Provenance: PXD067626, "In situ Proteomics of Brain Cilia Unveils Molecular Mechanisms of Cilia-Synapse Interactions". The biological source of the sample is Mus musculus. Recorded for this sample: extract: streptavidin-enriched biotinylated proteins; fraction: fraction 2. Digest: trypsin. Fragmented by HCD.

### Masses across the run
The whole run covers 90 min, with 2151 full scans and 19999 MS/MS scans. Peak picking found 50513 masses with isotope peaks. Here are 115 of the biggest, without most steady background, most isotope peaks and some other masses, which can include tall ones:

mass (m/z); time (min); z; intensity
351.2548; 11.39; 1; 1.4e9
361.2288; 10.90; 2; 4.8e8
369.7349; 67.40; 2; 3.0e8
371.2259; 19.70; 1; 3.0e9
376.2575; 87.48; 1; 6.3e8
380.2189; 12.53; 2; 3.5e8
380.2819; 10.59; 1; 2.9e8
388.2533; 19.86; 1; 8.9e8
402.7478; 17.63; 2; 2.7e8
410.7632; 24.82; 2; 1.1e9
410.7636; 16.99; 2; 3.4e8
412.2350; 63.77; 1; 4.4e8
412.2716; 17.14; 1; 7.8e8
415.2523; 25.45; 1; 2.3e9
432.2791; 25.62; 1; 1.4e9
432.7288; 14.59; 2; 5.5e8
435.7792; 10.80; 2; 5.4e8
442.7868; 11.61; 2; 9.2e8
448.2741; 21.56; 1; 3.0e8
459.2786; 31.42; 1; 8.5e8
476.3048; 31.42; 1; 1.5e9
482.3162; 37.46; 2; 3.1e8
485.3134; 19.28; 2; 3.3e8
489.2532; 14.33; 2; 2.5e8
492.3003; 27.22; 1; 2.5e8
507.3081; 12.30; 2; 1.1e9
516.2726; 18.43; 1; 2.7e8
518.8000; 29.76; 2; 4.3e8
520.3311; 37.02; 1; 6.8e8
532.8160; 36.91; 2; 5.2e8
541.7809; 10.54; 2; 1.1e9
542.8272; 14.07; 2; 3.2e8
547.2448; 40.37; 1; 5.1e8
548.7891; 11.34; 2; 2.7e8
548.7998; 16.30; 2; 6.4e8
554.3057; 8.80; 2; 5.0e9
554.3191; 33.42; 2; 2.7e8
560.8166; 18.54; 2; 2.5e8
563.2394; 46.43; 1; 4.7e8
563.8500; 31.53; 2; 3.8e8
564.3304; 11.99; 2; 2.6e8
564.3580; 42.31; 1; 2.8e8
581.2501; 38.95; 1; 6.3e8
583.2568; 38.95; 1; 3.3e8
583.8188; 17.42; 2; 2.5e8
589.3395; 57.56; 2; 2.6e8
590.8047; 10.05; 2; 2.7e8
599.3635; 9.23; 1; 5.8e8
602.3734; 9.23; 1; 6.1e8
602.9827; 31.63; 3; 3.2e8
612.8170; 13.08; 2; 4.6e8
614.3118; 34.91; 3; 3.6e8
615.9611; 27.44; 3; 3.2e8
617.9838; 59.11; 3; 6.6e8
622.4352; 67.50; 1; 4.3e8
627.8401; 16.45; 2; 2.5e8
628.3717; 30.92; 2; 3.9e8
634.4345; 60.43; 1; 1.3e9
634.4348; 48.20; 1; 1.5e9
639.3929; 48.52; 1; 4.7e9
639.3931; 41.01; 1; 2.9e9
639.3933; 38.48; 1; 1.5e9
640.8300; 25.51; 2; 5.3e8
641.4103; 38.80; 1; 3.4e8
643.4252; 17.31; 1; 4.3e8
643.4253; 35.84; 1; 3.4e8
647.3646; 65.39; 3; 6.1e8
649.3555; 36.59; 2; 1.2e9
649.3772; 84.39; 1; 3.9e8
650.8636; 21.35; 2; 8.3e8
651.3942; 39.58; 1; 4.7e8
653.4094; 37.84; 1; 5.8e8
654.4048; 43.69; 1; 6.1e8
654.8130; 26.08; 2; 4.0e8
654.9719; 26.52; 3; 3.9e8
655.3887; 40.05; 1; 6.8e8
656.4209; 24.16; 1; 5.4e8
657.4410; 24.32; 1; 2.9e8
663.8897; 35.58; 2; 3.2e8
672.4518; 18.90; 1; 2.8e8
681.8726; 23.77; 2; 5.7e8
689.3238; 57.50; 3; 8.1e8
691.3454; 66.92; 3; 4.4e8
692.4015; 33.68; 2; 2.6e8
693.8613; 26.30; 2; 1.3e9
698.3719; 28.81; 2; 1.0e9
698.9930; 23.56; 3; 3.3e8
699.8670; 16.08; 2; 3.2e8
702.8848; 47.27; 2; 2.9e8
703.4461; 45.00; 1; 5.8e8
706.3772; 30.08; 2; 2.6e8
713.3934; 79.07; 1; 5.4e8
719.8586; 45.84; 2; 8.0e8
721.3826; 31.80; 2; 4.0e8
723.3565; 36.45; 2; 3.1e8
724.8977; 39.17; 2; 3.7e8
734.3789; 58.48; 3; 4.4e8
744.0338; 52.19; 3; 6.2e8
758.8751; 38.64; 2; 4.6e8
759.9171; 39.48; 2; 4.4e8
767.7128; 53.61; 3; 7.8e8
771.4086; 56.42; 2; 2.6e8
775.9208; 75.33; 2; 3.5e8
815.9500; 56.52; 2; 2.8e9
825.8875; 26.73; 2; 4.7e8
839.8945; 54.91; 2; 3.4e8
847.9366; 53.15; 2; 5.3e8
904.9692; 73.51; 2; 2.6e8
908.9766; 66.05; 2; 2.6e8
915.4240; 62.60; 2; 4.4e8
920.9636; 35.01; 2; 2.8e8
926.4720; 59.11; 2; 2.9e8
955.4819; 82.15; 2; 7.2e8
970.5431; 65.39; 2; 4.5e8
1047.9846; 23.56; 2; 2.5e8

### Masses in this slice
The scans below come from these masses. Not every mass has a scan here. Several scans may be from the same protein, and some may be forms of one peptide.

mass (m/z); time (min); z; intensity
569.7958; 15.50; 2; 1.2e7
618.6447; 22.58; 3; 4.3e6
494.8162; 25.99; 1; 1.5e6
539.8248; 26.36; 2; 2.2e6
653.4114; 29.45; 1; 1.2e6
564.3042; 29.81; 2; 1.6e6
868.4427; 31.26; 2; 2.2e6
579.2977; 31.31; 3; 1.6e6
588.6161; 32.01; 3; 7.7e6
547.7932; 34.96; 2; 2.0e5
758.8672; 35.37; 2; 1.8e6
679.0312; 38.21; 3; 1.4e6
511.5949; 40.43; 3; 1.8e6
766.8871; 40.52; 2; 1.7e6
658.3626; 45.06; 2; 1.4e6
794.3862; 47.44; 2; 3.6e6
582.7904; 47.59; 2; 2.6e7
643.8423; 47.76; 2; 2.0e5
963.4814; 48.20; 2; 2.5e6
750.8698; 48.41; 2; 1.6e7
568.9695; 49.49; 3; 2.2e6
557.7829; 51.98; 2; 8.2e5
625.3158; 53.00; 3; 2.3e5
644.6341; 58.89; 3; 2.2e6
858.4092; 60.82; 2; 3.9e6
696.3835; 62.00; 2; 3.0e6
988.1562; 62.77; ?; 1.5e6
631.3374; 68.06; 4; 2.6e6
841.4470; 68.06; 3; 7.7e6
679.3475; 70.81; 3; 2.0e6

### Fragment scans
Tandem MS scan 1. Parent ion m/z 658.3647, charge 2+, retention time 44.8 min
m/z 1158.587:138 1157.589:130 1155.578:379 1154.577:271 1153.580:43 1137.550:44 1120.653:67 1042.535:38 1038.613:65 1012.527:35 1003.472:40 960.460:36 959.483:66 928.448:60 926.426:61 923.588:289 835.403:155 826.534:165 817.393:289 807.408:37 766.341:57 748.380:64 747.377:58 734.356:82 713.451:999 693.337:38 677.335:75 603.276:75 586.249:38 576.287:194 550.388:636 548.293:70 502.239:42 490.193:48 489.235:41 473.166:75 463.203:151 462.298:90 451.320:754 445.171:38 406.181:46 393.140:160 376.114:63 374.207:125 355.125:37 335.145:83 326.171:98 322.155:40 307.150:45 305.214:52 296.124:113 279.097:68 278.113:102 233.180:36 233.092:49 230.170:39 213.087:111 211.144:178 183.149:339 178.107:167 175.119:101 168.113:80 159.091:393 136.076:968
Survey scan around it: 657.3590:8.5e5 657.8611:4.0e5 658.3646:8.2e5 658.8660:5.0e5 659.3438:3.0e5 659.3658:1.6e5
Matches:
* YNDPIYVK(tmtpro) (confidence 99%)
From: AP-1 complex subunit beta-1 (Ap1b1, O35643) (or a close relative)
Interpreted peaks: 136.076 (Y immonium); 183.149 (int(PI-CO)); 211.144 (int(PI)); 213.087 (int(DP)); 278.113 (b2); 305.214 (whole tag); 326.171 (int(DPI)); 374.207 (int(PIY)); 376.114 (b3-NH3); 393.140 (b3); 451.320 (y1); 462.298 (y5++); 473.166 (b4-NH3); 489.235 (int(DPIY)); 490.193 (b4); 550.388 (y2); 586.249 (b5-NH3); 603.276 (b5); 713.451 (y3); 766.341 (b6); 826.534 (y4); 923.588 (y5); 1038.613 (y6)

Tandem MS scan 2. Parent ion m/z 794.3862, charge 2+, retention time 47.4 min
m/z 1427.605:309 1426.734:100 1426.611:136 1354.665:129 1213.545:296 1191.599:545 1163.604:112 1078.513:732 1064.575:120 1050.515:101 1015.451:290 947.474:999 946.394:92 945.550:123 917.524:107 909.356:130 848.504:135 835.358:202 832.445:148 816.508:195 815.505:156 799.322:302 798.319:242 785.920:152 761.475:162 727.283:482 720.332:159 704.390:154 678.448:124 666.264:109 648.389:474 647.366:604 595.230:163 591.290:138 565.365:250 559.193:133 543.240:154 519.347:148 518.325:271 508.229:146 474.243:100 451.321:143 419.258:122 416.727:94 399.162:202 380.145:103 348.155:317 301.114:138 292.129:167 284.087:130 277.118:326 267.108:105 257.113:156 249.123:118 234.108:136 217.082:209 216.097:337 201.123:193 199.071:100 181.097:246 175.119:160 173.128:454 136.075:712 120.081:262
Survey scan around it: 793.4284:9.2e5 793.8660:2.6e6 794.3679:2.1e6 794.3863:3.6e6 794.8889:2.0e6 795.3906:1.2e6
Matches:
* (tmtpro)-NVEGQDMLYQS (confidence 99%)
From: AP-1 complex subunit beta-1 (Ap1b1, O35643) (or a close relative)
Interpreted peaks: 136.075 (Y immonium); 216.097 (y2-H2O); 217.082 (y2-NH3); 234.108 (y2); 301.114 (int(GQD)); 380.145 (y3-NH3); 419.258 (b1); 518.325 (b2); 647.366 (b3); 704.390 (b4); 832.445 (b5); 947.474 (b6); 1050.515 (a7); 1078.513 (b7); 1163.604 (a8); 1191.599 (b8); 1354.665 (b9)

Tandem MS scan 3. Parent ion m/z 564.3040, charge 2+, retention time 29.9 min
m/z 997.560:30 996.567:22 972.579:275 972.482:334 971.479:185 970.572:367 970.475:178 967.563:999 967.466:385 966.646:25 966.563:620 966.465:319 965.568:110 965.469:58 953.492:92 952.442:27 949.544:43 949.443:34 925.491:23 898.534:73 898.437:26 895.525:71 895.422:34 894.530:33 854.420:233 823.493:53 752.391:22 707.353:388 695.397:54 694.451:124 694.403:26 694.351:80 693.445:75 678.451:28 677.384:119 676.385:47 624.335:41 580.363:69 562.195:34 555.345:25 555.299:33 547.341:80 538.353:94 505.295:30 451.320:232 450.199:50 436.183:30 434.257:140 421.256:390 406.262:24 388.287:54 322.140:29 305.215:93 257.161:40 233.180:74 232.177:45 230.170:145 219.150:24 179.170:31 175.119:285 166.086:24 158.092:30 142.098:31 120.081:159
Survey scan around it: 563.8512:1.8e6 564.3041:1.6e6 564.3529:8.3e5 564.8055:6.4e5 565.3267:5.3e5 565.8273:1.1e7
Matches:
* (tmtpro)-EASDFVR (confidence 35%)
* another sequence or form (confidence 65%)
From: Solute carrier family 25 member 36 (Slc25a36, Q922G0), if the peptide is right
Interpreted peaks: 120.081 (F immonium); 158.092 (y1-NH3); 175.119 (y1); 257.161 (y2-NH3); 305.215 (whole tag); 406.262 (a1); 421.256 (y3); 434.257 (b1); 505.295 (b2); 555.299 (precursor-H2O++); 694.351 (y6); 707.353 (b4); 854.420 (b5); 925.491 (a6); 953.492 (b6)

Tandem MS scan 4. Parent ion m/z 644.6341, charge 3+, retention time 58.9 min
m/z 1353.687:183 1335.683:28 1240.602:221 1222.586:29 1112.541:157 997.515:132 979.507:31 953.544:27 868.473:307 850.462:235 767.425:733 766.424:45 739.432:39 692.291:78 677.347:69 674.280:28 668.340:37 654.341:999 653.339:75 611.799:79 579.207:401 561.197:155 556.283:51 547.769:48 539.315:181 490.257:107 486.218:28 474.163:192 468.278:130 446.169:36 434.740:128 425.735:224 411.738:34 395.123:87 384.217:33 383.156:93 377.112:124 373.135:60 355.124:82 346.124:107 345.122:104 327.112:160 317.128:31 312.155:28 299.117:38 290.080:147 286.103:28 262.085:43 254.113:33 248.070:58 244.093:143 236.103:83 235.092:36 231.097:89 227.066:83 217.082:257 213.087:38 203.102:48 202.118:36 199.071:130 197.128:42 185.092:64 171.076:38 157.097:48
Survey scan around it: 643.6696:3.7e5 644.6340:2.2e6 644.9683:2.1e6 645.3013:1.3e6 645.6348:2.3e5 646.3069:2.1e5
Matches:
* (tmtpro)-YADLTEDQLPSC(cam)ES (confidence 99%)
From: Phosphoglycerate mutase 1 (Pgam1, Q9DBJ1)
Interpreted peaks: 157.097 (int(PS-CO)); 185.092 (int(PS)); 203.102 (int(TE-CO)); 213.087 (int(TE-H2O)); 217.082 (y2-H2O); 231.097 (int(TE)); 235.092 (y2); 244.093 (int(DQ)); 248.070 (int(SC(cam))); 262.085 (int(C(cam)E-CO)); 290.080 (int(C(cam)E)); 327.112 (int(PSC(cam)-H2O)); 345.122 (int(PSC(cam))); 346.124 (int(TED)); 355.124 (int(EDQ-H2O)); 373.135 (int(EDQ)); 377.112 (y3-H2O); 395.123 (y3); 468.278 (b1); 474.163 (int(PSC(cam)E)); 486.218 (int(EDQL)); 539.315 (b2); 561.197 (y5-H2O); 579.207 (y5); 654.341 (b3); 674.280 (y6-H2O); 692.291 (y6); 739.432 (a4); 767.425 (b4); 850.462 (b5-H2O); 868.473 (b5); 979.507 (b6-H2O); 997.515 (b6); 1112.541 (b7); 1222.586 (b8-H2O); 1240.602 (b8); 1335.683 (b9-H2O); 1353.687 (b9)

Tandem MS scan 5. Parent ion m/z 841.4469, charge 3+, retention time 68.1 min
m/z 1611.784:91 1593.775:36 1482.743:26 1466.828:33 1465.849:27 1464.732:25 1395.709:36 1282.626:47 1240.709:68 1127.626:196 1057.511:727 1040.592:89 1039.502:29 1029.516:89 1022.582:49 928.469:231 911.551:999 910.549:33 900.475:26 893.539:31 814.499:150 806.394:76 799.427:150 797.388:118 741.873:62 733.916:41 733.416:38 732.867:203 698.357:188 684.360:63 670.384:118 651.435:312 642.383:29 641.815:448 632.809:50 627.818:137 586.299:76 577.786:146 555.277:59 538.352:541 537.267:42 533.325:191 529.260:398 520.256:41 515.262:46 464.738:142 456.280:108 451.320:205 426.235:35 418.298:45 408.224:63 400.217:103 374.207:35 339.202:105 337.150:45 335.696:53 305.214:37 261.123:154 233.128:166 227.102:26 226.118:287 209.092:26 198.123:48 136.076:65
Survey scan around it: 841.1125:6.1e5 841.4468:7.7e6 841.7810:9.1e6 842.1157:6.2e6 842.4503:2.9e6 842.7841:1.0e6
Matches:
* (tmtpro)-LDHEEEPQLSEPYLSK(tmtpro) (confidence 99%)
From: Ganglioside-induced differentiation-associated protein 1-like 1 (Gdap1l1, Q8VE33)
Interpreted peaks: 136.076 (Y immonium); 198.123 (int(PQ-CO)); 209.092 (int(EP-H2O)); 226.118 (int(PQ)); 227.102 (int(EP)); 233.128 (int(PY-CO)); 261.123 (int(PY)); 305.214 (whole tag); 335.696 (b3++); 339.202 (int(PQL)); 374.207 (int(PYL)); 400.217 (b4++); 418.298 (b1); 426.235 (int(PQLS)); 451.320 (y1); 456.280 (y5++); 464.738 (b5++); 520.256 (b6-H2O++); 529.260 (b6++); 533.325 (b2); 538.352 (y2); 555.277 (int(PQLSE)); 577.786 (b7++); 632.809 (b8-H2O++); 641.815 (b8++); 642.383 (a3); 651.435 (y3); 670.384 (b3); 698.357 (b9++); 732.867 (b10-H2O++); 733.416 (y10++); 733.916 (y10++ M+1); 741.873 (b10++); 797.388 (b11-H2O++); 799.427 (b4); 806.394 (b11++); 814.499 (y4); 893.539 (y5-H2O); 900.475 (a5); 911.551 (y5); 928.469 (b5); 1022.582 (y6-H2O); 1029.516 (a6); 1039.502 (b6-H2O); 1040.592 (y6); 1057.511 (b6); 1127.626 (y7); 1240.709 (y8); 1282.626 (b8); 1395.709 (b9); 1464.732 (b10-H2O); 1482.743 (b10); 1593.775 (b11-H2O); 1611.784 (b11)

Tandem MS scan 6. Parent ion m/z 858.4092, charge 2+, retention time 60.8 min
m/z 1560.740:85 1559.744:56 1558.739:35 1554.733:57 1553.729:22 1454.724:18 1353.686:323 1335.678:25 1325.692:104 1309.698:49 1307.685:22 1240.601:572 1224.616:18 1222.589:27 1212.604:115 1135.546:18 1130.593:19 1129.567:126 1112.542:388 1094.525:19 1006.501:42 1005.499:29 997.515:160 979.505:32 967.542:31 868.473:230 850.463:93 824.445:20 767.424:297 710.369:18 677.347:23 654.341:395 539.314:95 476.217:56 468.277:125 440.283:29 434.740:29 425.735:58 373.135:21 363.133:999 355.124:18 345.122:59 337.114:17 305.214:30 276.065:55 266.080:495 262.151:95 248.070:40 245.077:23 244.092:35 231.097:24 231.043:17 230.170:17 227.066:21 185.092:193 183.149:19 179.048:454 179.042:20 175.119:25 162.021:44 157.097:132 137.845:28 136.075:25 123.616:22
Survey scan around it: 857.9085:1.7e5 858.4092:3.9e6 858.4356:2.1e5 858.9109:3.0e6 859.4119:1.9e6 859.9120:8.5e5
Against scan 4, the neutral mass is about 216.08 Da lighter. The peaks in common include that scan's b2, b3, b4, b5, b6, b7, b8 and b9. Shifted by that mass: scan 4's y3 to 179.048 (y1 here), y5 to 363.133 (y3 here), y6 to 476.217 (y4 here).
Matches:
* (tmtpro)-YADLTEDQLPSC(cam) (confidence 99%)
From: Phosphoglycerate mutase 1 (Pgam1, Q9DBJ1)
Interpreted peaks: 136.075 (Y immonium); 157.097 (int(PS-CO)); 179.048 (y1); 185.092 (int(PS)); 227.066 (int(ED-H2O)); 231.097 (int(TE)); 244.092 (int(DQ)); 245.077 (int(ED)); 248.070 (y2-H2O); 266.080 (y2); 305.214 (whole tag); 345.122 (y3-H2O); 355.124 (int(EDQ-H2O)); 363.133 (y3); 373.135 (int(EDQ)); 440.283 (a1); 468.277 (b1); 476.217 (y4); 539.314 (b2); 654.341 (b3); 767.424 (b4); 850.463 (b5-H2O); 868.473 (b5); 979.505 (b6-H2O); 997.515 (b6); 1094.525 (b7-H2O); 1112.542 (b7); 1212.604 (a8); 1222.589 (b8-H2O); 1240.601 (b8); 1325.692 (a9); 1335.678 (b9-H2O); 1353.686 (b9)

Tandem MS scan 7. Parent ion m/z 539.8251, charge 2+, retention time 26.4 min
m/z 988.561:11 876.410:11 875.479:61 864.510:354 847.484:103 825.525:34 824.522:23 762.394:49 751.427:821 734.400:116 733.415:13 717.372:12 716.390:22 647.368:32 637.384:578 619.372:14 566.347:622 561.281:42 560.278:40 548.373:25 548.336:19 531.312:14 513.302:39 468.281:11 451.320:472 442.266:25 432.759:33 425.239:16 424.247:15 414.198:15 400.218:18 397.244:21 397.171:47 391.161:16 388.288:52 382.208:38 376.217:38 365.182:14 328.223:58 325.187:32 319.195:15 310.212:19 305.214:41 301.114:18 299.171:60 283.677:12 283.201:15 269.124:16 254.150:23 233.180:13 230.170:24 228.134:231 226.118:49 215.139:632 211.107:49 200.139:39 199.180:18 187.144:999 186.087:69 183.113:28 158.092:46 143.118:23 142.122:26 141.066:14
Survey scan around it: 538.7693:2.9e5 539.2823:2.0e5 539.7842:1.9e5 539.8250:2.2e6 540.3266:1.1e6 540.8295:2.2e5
Matches:
* TIINADK(tmtpro) (confidence 98%)
From: Calcineurin subunit B type 1 (Ppp3r1, Q63810)
Interpreted peaks: 158.092 (int(NA-CO)); 186.087 (int(NA)); 187.144 (a2); 200.139 (int(IN-CO)); 215.139 (b2); 228.134 (int(IN)); 299.171 (int(INA)); 301.114 (int(NAD)); 305.214 (whole tag); 310.212 (b3-H2O); 328.223 (b3); 376.217 (y4++); 414.198 (int(INAD)); 424.247 (y5-NH3++); 425.239 (b4-NH3); 432.759 (y5++); 442.266 (b4); 451.320 (y1); 513.302 (b5); 531.312 (precursor-NH3++); 548.336 (y2-H2O); 566.347 (y2); 619.372 (y3-H2O); 637.384 (y3); 733.415 (y4-H2O); 734.400 (y4-NH3); 751.427 (y4); 847.484 (y5-NH3); 864.510 (y5)

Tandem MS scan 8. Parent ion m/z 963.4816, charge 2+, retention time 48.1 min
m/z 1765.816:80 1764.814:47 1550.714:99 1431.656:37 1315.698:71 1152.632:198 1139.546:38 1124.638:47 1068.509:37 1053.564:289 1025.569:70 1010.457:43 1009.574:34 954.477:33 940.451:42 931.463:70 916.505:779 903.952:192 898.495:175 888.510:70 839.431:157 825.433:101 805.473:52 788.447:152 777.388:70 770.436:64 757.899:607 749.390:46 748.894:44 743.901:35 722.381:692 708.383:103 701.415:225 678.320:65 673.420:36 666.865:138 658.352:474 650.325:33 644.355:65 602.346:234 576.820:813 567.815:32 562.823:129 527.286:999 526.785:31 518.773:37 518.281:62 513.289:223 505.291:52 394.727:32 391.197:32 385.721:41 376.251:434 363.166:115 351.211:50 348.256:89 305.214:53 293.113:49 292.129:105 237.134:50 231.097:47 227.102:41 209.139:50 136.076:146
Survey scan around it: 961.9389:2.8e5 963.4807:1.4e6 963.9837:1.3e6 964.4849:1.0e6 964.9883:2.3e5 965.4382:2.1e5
Matches:
* (tmtpro)-APEVSQHVYQAYET (confidence 99%)
From: AP-1 complex subunit beta-1 (Ap1b1, O35643)
Interpreted peaks: 136.076 (Y immonium); 209.139 (int(HV-CO)); 227.102 (int(PE)); 231.097 (y2-H2O); 237.134 (int(HV)); 292.129 (int(YQ)); 293.113 (int(YE)); 305.214 (whole tag); 348.256 (a1); 363.166 (int(YQA)); 376.251 (b1); 391.197 (int(VYQ)); 518.281 (b7-H2O++); 518.773 (b7-NH3++); 527.286 (b7++); 567.815 (b8-H2O++); 576.820 (b8++); 602.346 (b3); 658.352 (b9++); 673.420 (a4); 678.320 (int(PEVSQH)); 701.415 (b4); 722.381 (b10++); 748.894 (b11-H2O++); 749.390 (b11-NH3++); 757.899 (b11++); 770.436 (b5-H2O); 788.447 (b5); 839.431 (b12++); 888.510 (a6); 898.495 (b6-H2O); 903.952 (b13++); 916.505 (b6); 954.477 (precursor-H2O++); 1010.457 (y8); 1025.569 (a7); 1053.564 (b7); 1124.638 (a8); 1152.632 (b8); 1315.698 (b9); 1550.714 (y13)

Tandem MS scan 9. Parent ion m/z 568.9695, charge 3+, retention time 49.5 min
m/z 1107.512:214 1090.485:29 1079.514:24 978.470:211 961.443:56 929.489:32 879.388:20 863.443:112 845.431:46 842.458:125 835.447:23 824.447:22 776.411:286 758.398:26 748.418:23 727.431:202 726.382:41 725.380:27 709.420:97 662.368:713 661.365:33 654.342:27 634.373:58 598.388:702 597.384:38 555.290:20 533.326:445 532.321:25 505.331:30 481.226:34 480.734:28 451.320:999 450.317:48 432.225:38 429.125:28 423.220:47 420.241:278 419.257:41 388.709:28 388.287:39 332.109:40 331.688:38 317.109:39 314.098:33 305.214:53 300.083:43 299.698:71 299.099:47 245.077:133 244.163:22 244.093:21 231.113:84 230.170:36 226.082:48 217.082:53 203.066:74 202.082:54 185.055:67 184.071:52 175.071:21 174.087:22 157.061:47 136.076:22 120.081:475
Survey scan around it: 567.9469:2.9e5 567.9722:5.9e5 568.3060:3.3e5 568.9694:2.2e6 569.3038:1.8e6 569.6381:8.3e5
Matches:
* (tmtpro)-DLENSDEFK(tmtpro) (confidence 99%)
From: BMP/retinoic acid-inducible neural-specific protein 1 (Brinp1, Q920P3)
Interpreted peaks: 120.081 (F immonium); 174.087 (int(NS-CO)); 175.071 (int(SD-CO)); 184.071 (int(NS-H2O)); 185.055 (int(SD-H2O)); 202.082 (int(NS)); 203.066 (int(SD)); 217.082 (int(DE-CO)); 226.082 (int(EN-H2O)); 244.093 (int(EN)); 245.077 (int(DE)); 299.099 (int(NSD-H2O)); 299.698 (y2++); 305.214 (whole tag); 314.098 (int(SDE-H2O)); 317.109 (int(NSD)); 332.109 (int(SDE)); 420.241 (b1); 451.320 (y1); 505.331 (a2); 533.326 (b2); 598.388 (y2); 634.373 (a3); 662.368 (b3); 709.420 (y3-H2O); 727.431 (y3); 748.418 (a4); 758.398 (b4-H2O); 776.411 (b4); 824.447 (y4-H2O); 835.447 (a5); 842.458 (y4); 845.431 (b5-H2O); 863.443 (b5); 929.489 (y5); 961.443 (b6-NH3); 978.470 (b6); 1079.514 (a7); 1090.485 (b7-NH3); 1107.512 (b7)

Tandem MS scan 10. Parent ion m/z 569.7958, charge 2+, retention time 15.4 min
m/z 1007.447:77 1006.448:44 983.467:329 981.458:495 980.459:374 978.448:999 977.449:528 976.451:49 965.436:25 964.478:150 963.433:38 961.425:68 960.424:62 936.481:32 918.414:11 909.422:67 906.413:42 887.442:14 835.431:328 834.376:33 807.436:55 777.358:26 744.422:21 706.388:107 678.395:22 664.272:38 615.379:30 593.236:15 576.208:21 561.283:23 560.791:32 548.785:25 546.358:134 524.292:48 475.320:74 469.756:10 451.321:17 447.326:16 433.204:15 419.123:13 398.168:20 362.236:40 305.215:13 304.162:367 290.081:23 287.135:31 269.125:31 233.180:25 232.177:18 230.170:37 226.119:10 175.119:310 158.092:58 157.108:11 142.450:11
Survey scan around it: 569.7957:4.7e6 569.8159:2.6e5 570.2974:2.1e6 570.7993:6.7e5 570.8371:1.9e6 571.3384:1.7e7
Matches:
* (tmtpro)-GLAC(cam)EER (confidence 99%)
From: Ganglioside-induced differentiation-associated protein 1-like 1 (Gdap1l1, Q8VE33)
Interpreted peaks: 157.108 (y1-H2O); 158.092 (y1-NH3); 175.119 (y1); 287.135 (y2-NH3); 304.162 (y2); 305.215 (whole tag); 362.236 (b1); 419.123 (int(C(cam)EE)); 433.204 (y3); 447.326 (a2); 475.320 (b2); 546.358 (b3); 560.791 (precursor-H2O++); 561.283 (precursor-NH3++); 576.208 (y4-NH3); 593.236 (y4); 664.272 (y5); 678.395 (a4); 706.388 (b4); 777.358 (y6); 807.436 (a5); 835.431 (b5); 936.481 (a6); 964.478 (b6)

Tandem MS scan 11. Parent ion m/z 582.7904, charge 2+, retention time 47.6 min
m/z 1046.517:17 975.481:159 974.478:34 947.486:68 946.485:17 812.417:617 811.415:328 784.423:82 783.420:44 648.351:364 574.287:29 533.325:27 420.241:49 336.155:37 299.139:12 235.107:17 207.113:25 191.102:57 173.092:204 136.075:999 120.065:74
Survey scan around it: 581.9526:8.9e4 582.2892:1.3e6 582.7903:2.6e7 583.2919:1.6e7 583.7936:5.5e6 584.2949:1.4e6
Matches:
* (tmtpro)-DLDYYAT (confidence 99%)
From: AP-1 complex subunit beta-1 (Ap1b1, O35643)
Interpreted peaks: 120.065 (y1); 136.075 (Y immonium); 173.092 (y2-H2O); 191.102 (y2); 207.113 (int(YA-CO)); 235.107 (int(YA)); 336.155 (y3-H2O); 420.241 (b1); 533.325 (b2); 648.351 (b3); 783.420 (a4); 811.415 (b4); 946.485 (a5); 974.478 (b5)

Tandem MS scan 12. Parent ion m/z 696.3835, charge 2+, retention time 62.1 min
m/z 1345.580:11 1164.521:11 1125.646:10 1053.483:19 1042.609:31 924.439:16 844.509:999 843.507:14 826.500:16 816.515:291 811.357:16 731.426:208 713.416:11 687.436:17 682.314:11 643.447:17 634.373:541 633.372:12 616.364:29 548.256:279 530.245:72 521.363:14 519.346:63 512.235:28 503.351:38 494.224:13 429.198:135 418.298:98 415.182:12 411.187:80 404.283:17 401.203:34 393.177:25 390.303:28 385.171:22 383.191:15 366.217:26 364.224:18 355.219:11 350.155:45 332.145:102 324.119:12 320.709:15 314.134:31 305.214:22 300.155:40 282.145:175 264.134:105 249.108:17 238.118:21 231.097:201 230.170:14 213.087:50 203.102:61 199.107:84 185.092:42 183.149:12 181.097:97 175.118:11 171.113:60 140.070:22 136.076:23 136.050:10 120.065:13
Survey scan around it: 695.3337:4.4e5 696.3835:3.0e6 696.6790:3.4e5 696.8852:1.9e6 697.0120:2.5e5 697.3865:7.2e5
Matches:
* (tmtpro)-LTDPIPTTET (confidence 99%)
From: AP2-associated protein kinase 1 (Aak1, Q3UHJ0)
Interpreted peaks: 120.065 (y1); 171.113 (int(PT-CO)); 181.097 (int(PT-H2O)); 185.092 (int(DP-CO)); 199.107 (int(PT)); 203.102 (int(TT)); 213.087 (int(DP)); 231.097 (y2-H2O); 249.108 (y2); 282.145 (int(PTT-H2O)); 300.155 (int(PTT)); 305.214 (whole tag); 314.134 (int(TDP)); 332.145 (y3-H2O); 350.155 (y3); 390.303 (a1); 418.298 (b1); 429.198 (int(PTTE)); 519.346 (b2); 530.245 (y5-H2O); 548.256 (y5); 616.364 (b3-H2O); 634.373 (b3); 713.416 (b4-H2O); 731.426 (b4); 816.515 (a5); 826.500 (b5-H2O); 844.509 (b5); 1042.609 (b7); 1125.646 (b8-H2O)

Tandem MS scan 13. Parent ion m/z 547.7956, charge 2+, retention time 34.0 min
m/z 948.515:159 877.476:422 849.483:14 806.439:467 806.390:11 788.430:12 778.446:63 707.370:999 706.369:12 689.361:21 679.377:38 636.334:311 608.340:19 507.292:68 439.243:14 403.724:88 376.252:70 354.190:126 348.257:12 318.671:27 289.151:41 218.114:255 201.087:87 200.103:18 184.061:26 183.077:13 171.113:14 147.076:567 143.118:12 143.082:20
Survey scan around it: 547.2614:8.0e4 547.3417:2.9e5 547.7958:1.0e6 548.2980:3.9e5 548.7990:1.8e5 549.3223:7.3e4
Matches:
* (tmtpro)-AMEAVAAQ (confidence 99%)
From: Phosphoglycerate mutase 1 (Pgam1, Q9DBJ1) (or a close relative)
Interpreted peaks: 143.082 (int(AA)); 143.118 (int(AV-CO)); 147.076 (y1); 171.113 (int(AV)); 200.103 (y2-H2O); 201.087 (y2-NH3); 218.114 (y2); 289.151 (y3); 348.257 (a1); 376.252 (b1); 507.292 (b2); 608.340 (a3); 636.334 (b3); 679.377 (a4); 689.361 (b4-H2O); 707.370 (b4); 778.446 (a5); 788.430 (b5-H2O); 806.439 (b5); 849.483 (a6); 877.476 (b6); 948.515 (b7)

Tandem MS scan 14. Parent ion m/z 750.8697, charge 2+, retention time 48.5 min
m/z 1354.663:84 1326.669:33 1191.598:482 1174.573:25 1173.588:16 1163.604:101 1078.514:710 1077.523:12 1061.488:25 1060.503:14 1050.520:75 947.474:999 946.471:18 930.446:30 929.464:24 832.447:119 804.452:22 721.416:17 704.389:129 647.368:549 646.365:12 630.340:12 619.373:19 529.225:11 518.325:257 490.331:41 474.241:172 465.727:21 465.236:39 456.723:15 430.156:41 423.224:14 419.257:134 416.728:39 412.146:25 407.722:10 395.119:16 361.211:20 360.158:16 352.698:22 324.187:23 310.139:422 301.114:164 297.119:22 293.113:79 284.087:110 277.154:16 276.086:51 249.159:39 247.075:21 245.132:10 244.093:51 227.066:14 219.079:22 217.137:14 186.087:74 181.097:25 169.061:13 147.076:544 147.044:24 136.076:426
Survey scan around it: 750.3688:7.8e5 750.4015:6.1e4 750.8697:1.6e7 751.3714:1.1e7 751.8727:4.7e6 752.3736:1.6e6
Compared with scan 2, the neutral mass is about 87.03 Da lighter. The peaks in common include scan 2's b2, b3, b4, b5, b6, b7, b8 and b9. Moved by the same mass: scan 2's y2 to 147.076 (y1 here).
Matches:
* (tmtpro)-NVEGQDMLYQ (confidence 99%)
From: AP-1 complex subunit beta-1 (Ap1b1, O35643) (or a close relative)
Interpreted peaks: 136.076 (Y immonium); 147.076 (y1); 186.087 (int(GQ)); 217.137 (int(ML-CO)); 219.079 (int(DM-CO)); 244.093 (int(QD)); 245.132 (int(ML)); 247.075 (int(DM)); 249.159 (int(LY-CO)); 277.154 (int(LY)); 293.113 (y2-NH3); 301.114 (int(GQD)); 310.139 (y2); 360.158 (int(DML)); 419.257 (b1); 423.224 (y3); 430.156 (int(EGQD)); 490.331 (a2); 518.325 (b2); 619.373 (a3); 630.340 (b3-NH3); 647.368 (b3); 704.389 (b4); 804.452 (a5); 832.447 (b5); 929.464 (b6-H2O); 930.446 (b6-NH3); 947.474 (b6); 1050.520 (a7); 1060.503 (b7-H2O); 1061.488 (b7-NH3); 1078.514 (b7); 1163.604 (a8); 1173.588 (b8-H2O); 1174.573 (b8-NH3); 1191.598 (b8); 1326.669 (a9); 1354.663 (b9)

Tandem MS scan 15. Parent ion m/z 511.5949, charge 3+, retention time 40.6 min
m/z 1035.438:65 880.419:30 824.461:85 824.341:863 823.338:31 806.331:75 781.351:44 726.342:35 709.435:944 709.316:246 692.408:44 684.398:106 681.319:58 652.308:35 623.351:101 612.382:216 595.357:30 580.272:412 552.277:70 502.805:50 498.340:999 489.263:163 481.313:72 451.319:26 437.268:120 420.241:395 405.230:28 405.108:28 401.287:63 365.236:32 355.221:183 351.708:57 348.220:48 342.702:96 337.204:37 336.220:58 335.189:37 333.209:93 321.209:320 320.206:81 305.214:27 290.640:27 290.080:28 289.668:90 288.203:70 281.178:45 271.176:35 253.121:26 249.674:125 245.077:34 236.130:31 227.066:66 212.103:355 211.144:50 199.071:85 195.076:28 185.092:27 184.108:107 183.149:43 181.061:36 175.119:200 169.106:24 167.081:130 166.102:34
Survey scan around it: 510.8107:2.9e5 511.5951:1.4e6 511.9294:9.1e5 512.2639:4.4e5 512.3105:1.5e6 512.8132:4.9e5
Matches:
* (tmtpro)-DC(cam)EDPNPLIR (confidence 99%)
From: AP-1 complex subunit beta-1 (Ap1b1, O35643) (or a close relative)
Interpreted peaks: 175.119 (y1); 183.149 (int(PL-CO)); 184.108 (int(PN-CO)); 211.144 (int(PL)); 212.103 (int(PN)); 227.066 (int(ED-H2O)); 245.077 (int(ED)); 249.674 (y4++); 271.176 (y2-NH3); 288.203 (y2); 290.080 (int(C(cam)E)); 305.214 (whole tag); 355.221 (y6++); 401.287 (y3); 405.108 (int(C(cam)ED)); 420.241 (b1); 481.313 (y4-NH3); 498.340 (y4); 552.277 (a2); 580.272 (b2); 595.357 (y5-NH3); 612.382 (y5); 681.319 (a3); 692.408 (y6-NH3); 709.316 (b3); 709.435 (y6); 806.331 (b4-H2O); 824.341 (b4); 824.461 (y7); 1035.438 (b6)

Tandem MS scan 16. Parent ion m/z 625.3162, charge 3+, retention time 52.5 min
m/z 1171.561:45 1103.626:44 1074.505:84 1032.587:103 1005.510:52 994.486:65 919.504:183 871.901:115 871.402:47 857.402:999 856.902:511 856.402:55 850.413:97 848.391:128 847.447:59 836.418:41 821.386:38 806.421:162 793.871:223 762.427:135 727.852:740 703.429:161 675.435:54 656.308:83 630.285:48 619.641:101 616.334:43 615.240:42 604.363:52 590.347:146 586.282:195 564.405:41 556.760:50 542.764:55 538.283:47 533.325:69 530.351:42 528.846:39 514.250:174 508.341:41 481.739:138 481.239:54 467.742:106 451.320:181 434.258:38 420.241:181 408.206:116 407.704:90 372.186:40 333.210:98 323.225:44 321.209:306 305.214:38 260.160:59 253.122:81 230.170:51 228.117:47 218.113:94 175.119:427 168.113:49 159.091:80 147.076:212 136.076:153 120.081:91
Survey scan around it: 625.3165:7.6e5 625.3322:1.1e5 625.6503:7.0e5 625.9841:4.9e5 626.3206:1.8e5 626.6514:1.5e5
Matches:
* (tmtpro)-DIANENEAQFQIR and a sodium ion in place of a proton (+21.982 Da), position not fixed by the fragments (confidence 90%)
From: AP-1 complex subunit beta-1 (Ap1b1, O35643)
Interpreted peaks: 120.081 (F immonium); 175.119 (y1); 305.214 (whole tag); 420.241 (b1); 514.250 (y8++); 533.325 (b2); 604.363 (b3); 619.641 (precursor-NH3+++); 727.852 (y12++); 762.427 (y6); 847.447 (b5)

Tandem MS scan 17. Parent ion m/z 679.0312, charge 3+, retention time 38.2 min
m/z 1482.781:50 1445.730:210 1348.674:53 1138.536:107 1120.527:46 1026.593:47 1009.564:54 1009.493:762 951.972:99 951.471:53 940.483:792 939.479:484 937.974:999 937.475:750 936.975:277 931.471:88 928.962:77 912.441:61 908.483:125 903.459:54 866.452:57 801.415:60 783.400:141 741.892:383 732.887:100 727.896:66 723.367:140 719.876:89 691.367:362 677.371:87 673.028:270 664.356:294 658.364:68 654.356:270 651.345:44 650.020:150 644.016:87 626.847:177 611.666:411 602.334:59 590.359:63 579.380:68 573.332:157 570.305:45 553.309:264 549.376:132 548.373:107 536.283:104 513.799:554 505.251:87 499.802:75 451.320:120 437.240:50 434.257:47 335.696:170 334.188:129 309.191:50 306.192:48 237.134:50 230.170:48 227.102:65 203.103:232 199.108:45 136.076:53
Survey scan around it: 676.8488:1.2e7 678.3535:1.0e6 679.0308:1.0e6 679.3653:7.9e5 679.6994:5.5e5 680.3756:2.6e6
Matches:
* (tmtpro)-ERPPIEPEETPPRPS (confidence 99%)
From: Acylglycerol kinase, mitochondrial (Agk, Q9ESW4)
Interpreted peaks: 199.108 (int(TP)); 203.103 (y2); 227.102 (int(EP)); 335.696 (b3-NH3++); 434.257 (b1); 437.240 (int(PPIE)); 505.251 (y9++); 513.799 (b6++); 536.283 (y5-NH3); 553.309 (y5); 573.332 (b2-NH3); 590.359 (b2); 626.847 (b8++); 654.356 (y6); 673.028 (precursor-H2O+++); 691.367 (b9++); 723.367 (y13++); 732.887 (b10-H2O++); 741.892 (b10++); 783.400 (y7); 801.415 (y14++); 908.483 (b13-NH3++); 912.441 (y8); 1009.493 (y9); 1009.564 (b6-NH3); 1026.593 (b6); 1120.527 (y10-H2O); 1138.536 (y10); 1348.674 (y12); 1445.730 (y13); 1482.781 (b10)

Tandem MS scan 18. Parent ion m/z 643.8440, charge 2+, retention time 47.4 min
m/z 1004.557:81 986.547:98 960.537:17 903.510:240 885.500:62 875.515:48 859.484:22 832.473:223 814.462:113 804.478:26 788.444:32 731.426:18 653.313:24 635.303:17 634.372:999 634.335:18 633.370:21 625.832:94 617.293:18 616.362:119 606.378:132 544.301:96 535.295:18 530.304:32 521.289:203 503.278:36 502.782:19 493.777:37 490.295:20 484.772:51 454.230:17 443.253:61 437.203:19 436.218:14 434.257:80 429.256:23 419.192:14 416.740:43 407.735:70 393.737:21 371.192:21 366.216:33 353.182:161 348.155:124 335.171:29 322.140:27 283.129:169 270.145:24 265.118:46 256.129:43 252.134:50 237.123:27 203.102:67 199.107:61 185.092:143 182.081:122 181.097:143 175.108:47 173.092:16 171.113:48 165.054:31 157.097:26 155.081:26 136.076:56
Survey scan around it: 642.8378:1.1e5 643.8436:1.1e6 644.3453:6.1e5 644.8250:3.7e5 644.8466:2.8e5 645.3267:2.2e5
Matches:
* (tmtpro)-ESLPTATTY (confidence 99%)
From: Mitochondrial nicotinamide adenine dinucleotide transporter SLC25A51 (Slc25a51, Q5HZI9)
Interpreted peaks: 136.076 (Y immonium); 155.081 (int(TA-H2O)); 171.113 (int(PT-CO)); 173.092 (int(TA)); 175.108 (int(TT-CO)); 181.097 (int(PT-H2O)); 182.081 (y1); 185.092 (int(TT-H2O)); 199.107 (int(PT)); 203.102 (int(TT)); 252.134 (int(PTA-H2O)); 265.118 (y2-H2O); 270.145 (int(PTA)); 283.129 (y2); 371.192 (int(PTAT)); 434.257 (b1); 437.203 (y4-H2O); 503.278 (b2-H2O); 521.289 (b2); 606.378 (a3); 616.362 (b3-H2O); 634.372 (b3); 635.303 (y6-H2O); 653.313 (y6); 731.426 (b4); 804.478 (a5); 814.462 (b5-H2O); 832.473 (b5); 875.515 (a6); 885.500 (b6-H2O); 903.510 (b6); 986.547 (b7-H2O); 1004.557 (b7)

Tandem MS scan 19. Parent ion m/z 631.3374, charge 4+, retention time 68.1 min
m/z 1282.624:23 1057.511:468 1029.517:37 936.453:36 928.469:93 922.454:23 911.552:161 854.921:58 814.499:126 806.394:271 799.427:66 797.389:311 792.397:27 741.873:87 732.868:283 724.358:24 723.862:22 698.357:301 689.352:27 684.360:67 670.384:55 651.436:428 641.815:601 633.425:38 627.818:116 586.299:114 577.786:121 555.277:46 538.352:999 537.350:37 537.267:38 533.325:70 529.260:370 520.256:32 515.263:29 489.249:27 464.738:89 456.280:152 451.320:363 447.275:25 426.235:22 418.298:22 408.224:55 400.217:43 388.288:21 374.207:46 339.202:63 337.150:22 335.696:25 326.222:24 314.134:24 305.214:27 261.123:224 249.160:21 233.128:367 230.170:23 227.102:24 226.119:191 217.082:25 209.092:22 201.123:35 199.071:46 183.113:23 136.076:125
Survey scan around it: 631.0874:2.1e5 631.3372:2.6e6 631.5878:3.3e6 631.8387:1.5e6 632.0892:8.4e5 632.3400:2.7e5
The same neutral mass as scan 5, in a different charge state and at about the same time. Shared peaks include that scan's b10++, b11++, y1, y2, y3, y4, y5 and y5++.
Matches:
* (tmtpro)-LDHEEEPQLSEPYLSK(tmtpro) (confidence 99%)
From: Ganglioside-induced differentiation-associated protein 1-like 1 (Gdap1l1, Q8VE33)
Interpreted peaks: 136.076 (Y immonium); 183.113 (int(LS-H2O)); 199.071 (int(SE-H2O)); 201.123 (int(LS)); 209.092 (int(EP-H2O)); 217.082 (int(SE)); 226.119 (int(PQ)); 227.102 (int(EP)); 233.128 (int(PY-CO)); 261.123 (int(PY)); 305.214 (whole tag); 314.134 (int(SEP)); 326.222 (y3++); 335.696 (b3++); 339.202 (int(PQL)); 374.207 (int(PYL)); 400.217 (b4++); 418.298 (b1); 426.235 (int(PQLS)); 447.275 (y5-H2O++); 451.320 (y1); 456.280 (y5++); 464.738 (b5++); 520.256 (b6-H2O++); 529.260 (b6++); 533.325 (b2); 538.352 (y2); 555.277 (int(PQLSE)); 577.786 (b7++); 633.425 (y3-H2O); 641.815 (b8++); 651.436 (y3); 670.384 (b3); 689.352 (b9-H2O++); 698.357 (b9++); 732.868 (b10-H2O++); 741.873 (b10++); 797.389 (b11-H2O++); 799.427 (b4); 806.394 (b11++); 814.499 (y4); 854.921 (b12++); 911.552 (y5); 928.469 (b5); 936.453 (b13++); 1029.517 (a6); 1057.511 (b6); 1282.624 (b8)

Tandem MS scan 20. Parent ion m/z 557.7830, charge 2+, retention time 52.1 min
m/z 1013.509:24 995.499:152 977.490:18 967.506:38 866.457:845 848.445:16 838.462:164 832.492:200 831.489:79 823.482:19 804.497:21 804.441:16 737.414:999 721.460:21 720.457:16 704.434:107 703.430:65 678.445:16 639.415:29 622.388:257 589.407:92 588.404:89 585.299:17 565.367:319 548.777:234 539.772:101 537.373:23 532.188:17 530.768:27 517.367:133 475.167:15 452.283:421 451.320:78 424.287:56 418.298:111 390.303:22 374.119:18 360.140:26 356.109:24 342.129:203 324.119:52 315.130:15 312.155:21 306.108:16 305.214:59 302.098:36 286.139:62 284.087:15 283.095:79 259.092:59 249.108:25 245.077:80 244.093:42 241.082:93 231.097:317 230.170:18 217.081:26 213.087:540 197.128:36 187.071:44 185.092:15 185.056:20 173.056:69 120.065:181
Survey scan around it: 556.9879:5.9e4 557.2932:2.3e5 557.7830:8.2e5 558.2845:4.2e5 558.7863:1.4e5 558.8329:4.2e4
Matches:
* (tmtpro)-FLGDEET (confidence 99%)
From: Phosphoglycerate mutase 1 (Pgam1, Q9DBJ1) (or a close relative)
Interpreted peaks: 120.065 (y1); 173.056 (int(GD)); 217.081 (int(DE-CO)); 231.097 (y2-H2O); 241.082 (int(EE-H2O)); 245.077 (int(DE)); 249.108 (y2); 259.092 (int(EE)); 284.087 (int(GDE-H2O)); 286.139 (int(LGD)); 302.098 (int(GDE)); 305.214 (whole tag); 356.109 (int(DEE-H2O)); 360.140 (y3-H2O); 374.119 (int(DEE)); 424.287 (a1); 452.283 (b1); 475.167 (y4-H2O); 532.188 (y5-H2O); 537.373 (a2); 548.777 (precursor-H2O++); 565.367 (b2); 622.388 (b3); 737.414 (b4); 838.462 (a5); 848.445 (b5-H2O); 866.457 (b5); 967.506 (a6); 977.490 (b6-H2O); 995.499 (b6)

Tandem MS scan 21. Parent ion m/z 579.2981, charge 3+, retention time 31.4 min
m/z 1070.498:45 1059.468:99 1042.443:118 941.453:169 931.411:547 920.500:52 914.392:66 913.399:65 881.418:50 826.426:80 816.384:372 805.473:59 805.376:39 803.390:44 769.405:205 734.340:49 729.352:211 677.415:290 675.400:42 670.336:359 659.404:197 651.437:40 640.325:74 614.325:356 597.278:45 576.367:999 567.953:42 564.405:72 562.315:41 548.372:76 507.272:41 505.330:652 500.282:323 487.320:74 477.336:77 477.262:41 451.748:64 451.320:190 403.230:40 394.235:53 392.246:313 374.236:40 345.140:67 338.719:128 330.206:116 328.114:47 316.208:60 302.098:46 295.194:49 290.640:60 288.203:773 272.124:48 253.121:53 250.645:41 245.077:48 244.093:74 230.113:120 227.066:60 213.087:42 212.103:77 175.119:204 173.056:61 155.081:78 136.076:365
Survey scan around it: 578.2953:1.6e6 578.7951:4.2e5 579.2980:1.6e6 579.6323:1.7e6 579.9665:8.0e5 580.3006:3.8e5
Matches:
* (tmtpro)-SLATQDSDNPDLR (confidence 99%)
From: AP-1 complex subunit beta-1 (Ap1b1, O35643) (or a close relative)
Interpreted peaks: 175.119 (y1); 212.103 (int(NP)); 213.087 (int(PD)); 230.113 (int(TQ)); 244.093 (int(QD)); 250.645 (y4++); 288.203 (y2); 345.140 (int(TQD)); 392.246 (b1); 403.230 (y3); 477.336 (a2); 487.320 (b2-H2O); 500.282 (y4); 505.330 (b2); 548.372 (a3); 576.367 (b3); 614.325 (y5); 659.404 (b4-H2O); 677.415 (b4); 729.352 (y6); 805.473 (b5); 816.384 (y7); 913.399 (y8-H2O); 914.392 (y8-NH3); 920.500 (b6); 931.411 (y8); 1042.443 (y9-NH3); 1059.468 (y9)

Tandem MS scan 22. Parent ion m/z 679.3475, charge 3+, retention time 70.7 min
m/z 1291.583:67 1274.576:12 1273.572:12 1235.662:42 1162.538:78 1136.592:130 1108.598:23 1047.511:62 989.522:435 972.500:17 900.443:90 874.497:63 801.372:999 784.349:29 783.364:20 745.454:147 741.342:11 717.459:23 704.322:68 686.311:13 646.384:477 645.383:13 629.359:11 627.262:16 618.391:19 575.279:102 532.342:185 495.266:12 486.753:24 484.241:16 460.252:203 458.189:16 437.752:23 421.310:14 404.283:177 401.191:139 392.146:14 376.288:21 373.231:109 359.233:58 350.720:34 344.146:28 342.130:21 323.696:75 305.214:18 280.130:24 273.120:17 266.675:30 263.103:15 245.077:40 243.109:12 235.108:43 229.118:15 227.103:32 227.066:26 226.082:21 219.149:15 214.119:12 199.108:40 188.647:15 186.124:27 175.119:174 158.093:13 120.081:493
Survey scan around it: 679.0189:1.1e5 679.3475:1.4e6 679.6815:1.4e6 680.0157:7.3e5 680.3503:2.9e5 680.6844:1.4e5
Matches:
* (tmtpro)-VQNVEDFVPEDGLDR (confidence 99%)
From: Rab-like protein 6 (Rabl6, Q5U3K5)
Interpreted peaks: 120.081 (F immonium); 158.093 (y1-NH3); 175.119 (y1); 186.124 (int(NV-CO)); 199.108 (int(PE-CO)); 214.119 (int(NV)); 227.066 (int(ED-H2O)); 227.103 (int(PE)); 229.118 (int(VE)); 235.108 (int(DF-CO)); 243.109 (int(QN)); 245.077 (int(ED)); 263.103 (int(DF)); 273.120 (y2-NH3); 305.214 (whole tag); 342.130 (int(PED)); 344.146 (int(VED)); 376.288 (a1); 392.146 (int(EDF)); 401.191 (y7++); 404.283 (b1); 458.189 (int(NVED)); 460.252 (y4); 532.342 (b2); 575.279 (y5); 618.391 (a3); 627.262 (int(PEDGLD)); 629.359 (b3-NH3); 646.384 (b3); 686.311 (y6-H2O); 704.322 (y6); 717.459 (a4); 745.454 (b4); 783.364 (y7-H2O); 784.349 (y7-NH3); 801.372 (y7); 874.497 (b5); 900.443 (y8); 972.500 (b6-NH3); 989.522 (b6); 1047.511 (y9); 1108.598 (a7); 1136.592 (b7); 1162.538 (y10); 1235.662 (b8); 1273.572 (y11-H2O); 1274.576 (y11-H2O M+1); 1291.583 (y11)

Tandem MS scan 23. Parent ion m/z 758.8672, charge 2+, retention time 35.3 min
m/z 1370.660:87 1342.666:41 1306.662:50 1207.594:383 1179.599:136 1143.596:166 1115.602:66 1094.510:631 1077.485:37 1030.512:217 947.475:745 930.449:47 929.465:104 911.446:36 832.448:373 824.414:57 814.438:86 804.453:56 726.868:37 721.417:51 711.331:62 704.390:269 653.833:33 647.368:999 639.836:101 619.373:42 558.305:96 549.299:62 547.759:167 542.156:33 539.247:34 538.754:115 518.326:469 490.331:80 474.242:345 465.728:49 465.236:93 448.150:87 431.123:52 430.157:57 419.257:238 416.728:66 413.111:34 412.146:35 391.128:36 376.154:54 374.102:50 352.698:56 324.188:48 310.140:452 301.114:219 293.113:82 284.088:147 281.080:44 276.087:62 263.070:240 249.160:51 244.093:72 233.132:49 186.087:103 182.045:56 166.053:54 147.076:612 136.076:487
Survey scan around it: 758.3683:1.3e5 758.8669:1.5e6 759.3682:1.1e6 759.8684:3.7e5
Against scan 14, the neutral mass is about 16.00 Da heavier. The peaks in common include that scan's b1, b2, b3, b4, b5, b6, y1 and y2. Moved by the same mass: scan 14's b7 to 1094.510, b8 to 1207.594, b9 to 1370.660.
Matches:
* (tmtpro)-NVEGQDM(ox)LYQ (confidence 99%)
From: AP-1 complex subunit beta-1 (Ap1b1, O35643) (or a close relative)
Interpreted peaks: 136.076 (Y immonium); 147.076 (y1); 186.087 (int(GQ)); 244.093 (int(QD)); 263.070 (int(DM(ox))); 293.113 (y2-NH3); 301.114 (int(GQD)); 310.140 (y2); 376.154 (int(DM(ox)L)); 391.128 (int(QDM(ox))); 419.257 (b1); 430.157 (int(EGQD)); 448.150 (int(GQDM(ox))); 490.331 (a2); 518.326 (b2); 619.373 (a3); 647.368 (b3); 704.390 (b4); 726.868 (precursor-CH4SO++); 804.453 (a5); 814.438 (b5-H2O); 832.448 (b5); 929.465 (b6-H2O); 930.449 (b6-NH3); 947.475 (b6); 1030.512 (b7-CH4SO); 1077.485 (b7-NH3); 1094.510 (b7); 1143.596 (b8-CH4SO); 1179.599 (a8); 1207.594 (b8); 1306.662 (b9-CH4SO); 1342.666 (a9); 1370.660 (b9)

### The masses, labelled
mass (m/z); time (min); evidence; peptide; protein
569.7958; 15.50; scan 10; (tmtpro)-GLAC(cam)EER; Gdap1l1
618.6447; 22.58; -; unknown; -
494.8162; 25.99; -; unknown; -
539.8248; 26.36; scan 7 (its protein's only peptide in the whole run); TIINADK(tmtpro); Ppp3r1 (rests on one peptide)
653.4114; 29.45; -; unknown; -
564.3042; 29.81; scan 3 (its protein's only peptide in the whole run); (tmtpro)-EASDFVR (only a guess); Slc25a36, if the peptide is right (rests on one peptide)
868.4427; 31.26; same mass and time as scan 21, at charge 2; (tmtpro)-SLATQDSDNPDLR; Ap1b1 (or a close relative)
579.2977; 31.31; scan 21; (tmtpro)-SLATQDSDNPDLR; Ap1b1 (or a close relative)
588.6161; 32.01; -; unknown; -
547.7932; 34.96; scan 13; (tmtpro)-AMEAVAAQ; Pgam1 (or a close relative)
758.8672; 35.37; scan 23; (tmtpro)-NVEGQDM(ox)LYQ; Ap1b1 (or a close relative)
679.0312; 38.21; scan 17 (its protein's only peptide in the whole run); (tmtpro)-ERPPIEPEETPPRPS; Agk (rests on one peptide)
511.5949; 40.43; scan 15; (tmtpro)-DC(cam)EDPNPLIR; Ap1b1 (or a close relative)
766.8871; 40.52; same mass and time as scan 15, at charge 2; (tmtpro)-DC(cam)EDPNPLIR; Ap1b1 (or a close relative)
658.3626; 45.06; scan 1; YNDPIYVK(tmtpro); Ap1b1 (or a close relative)
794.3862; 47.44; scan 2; (tmtpro)-NVEGQDMLYQS; Ap1b1 (or a close relative)
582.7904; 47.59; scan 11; (tmtpro)-DLDYYAT; Ap1b1
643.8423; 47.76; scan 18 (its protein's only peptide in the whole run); (tmtpro)-ESLPTATTY; Slc25a51 (rests on one peptide)
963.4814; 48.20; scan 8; (tmtpro)-APEVSQHVYQAYET; Ap1b1
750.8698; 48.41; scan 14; (tmtpro)-NVEGQDMLYQ; Ap1b1 (or a close relative)
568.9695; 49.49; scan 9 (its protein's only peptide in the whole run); (tmtpro)-DLENSDEFK(tmtpro); Brinp1 (rests on one peptide)
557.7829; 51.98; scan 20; (tmtpro)-FLGDEET; Pgam1 (or a close relative)
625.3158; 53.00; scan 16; (tmtpro)-DIANENEAQFQIR with a sodium ion in place of a proton (+21.982 Da) (unlocalised); Ap1b1
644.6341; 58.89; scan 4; (tmtpro)-YADLTEDQLPSC(cam)ES; Pgam1
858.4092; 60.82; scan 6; (tmtpro)-YADLTEDQLPSC(cam); Pgam1
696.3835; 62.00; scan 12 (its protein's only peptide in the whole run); (tmtpro)-LTDPIPTTET; Aak1 (rests on one peptide)
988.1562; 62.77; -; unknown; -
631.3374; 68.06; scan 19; (tmtpro)-LDHEEEPQLSEPYLSK(tmtpro); Gdap1l1
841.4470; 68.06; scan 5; (tmtpro)-LDHEEEPQLSEPYLSK(tmtpro); Gdap1l1
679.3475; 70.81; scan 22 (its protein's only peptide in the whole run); (tmtpro)-VQNVEDFVPEDGLDR; Rabl6 (rests on one peptide)

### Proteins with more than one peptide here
- Scans 1, 2, 8, 11, 14, 15, 16, 21 and 23: 8 peptides of AP-1 complex subunit beta-1 (Ap1b1, O35643). These scans cover residues 94-103, 273-279, 328-335, 508-520, 849-861, 886-896 and 926-939 of its 943 residues. 5 of the peptides could also come from a close relative.
- Scans 4, 6, 13 and 20: 4 peptides of Phosphoglycerate mutase 1 (Pgam1, Q9DBJ1). These scans cover residues 142-155, 232-238 and 242-249 of its 254 residues. 2 of the peptides could also come from a close relative.
- Scans 5, 10 and 19: 2 peptides of Ganglioside-induced differentiation-associated protein 1-like 1 (Gdap1l1, Q8VE33). These scans cover residues 72-78 and 198-213 of its 370 residues.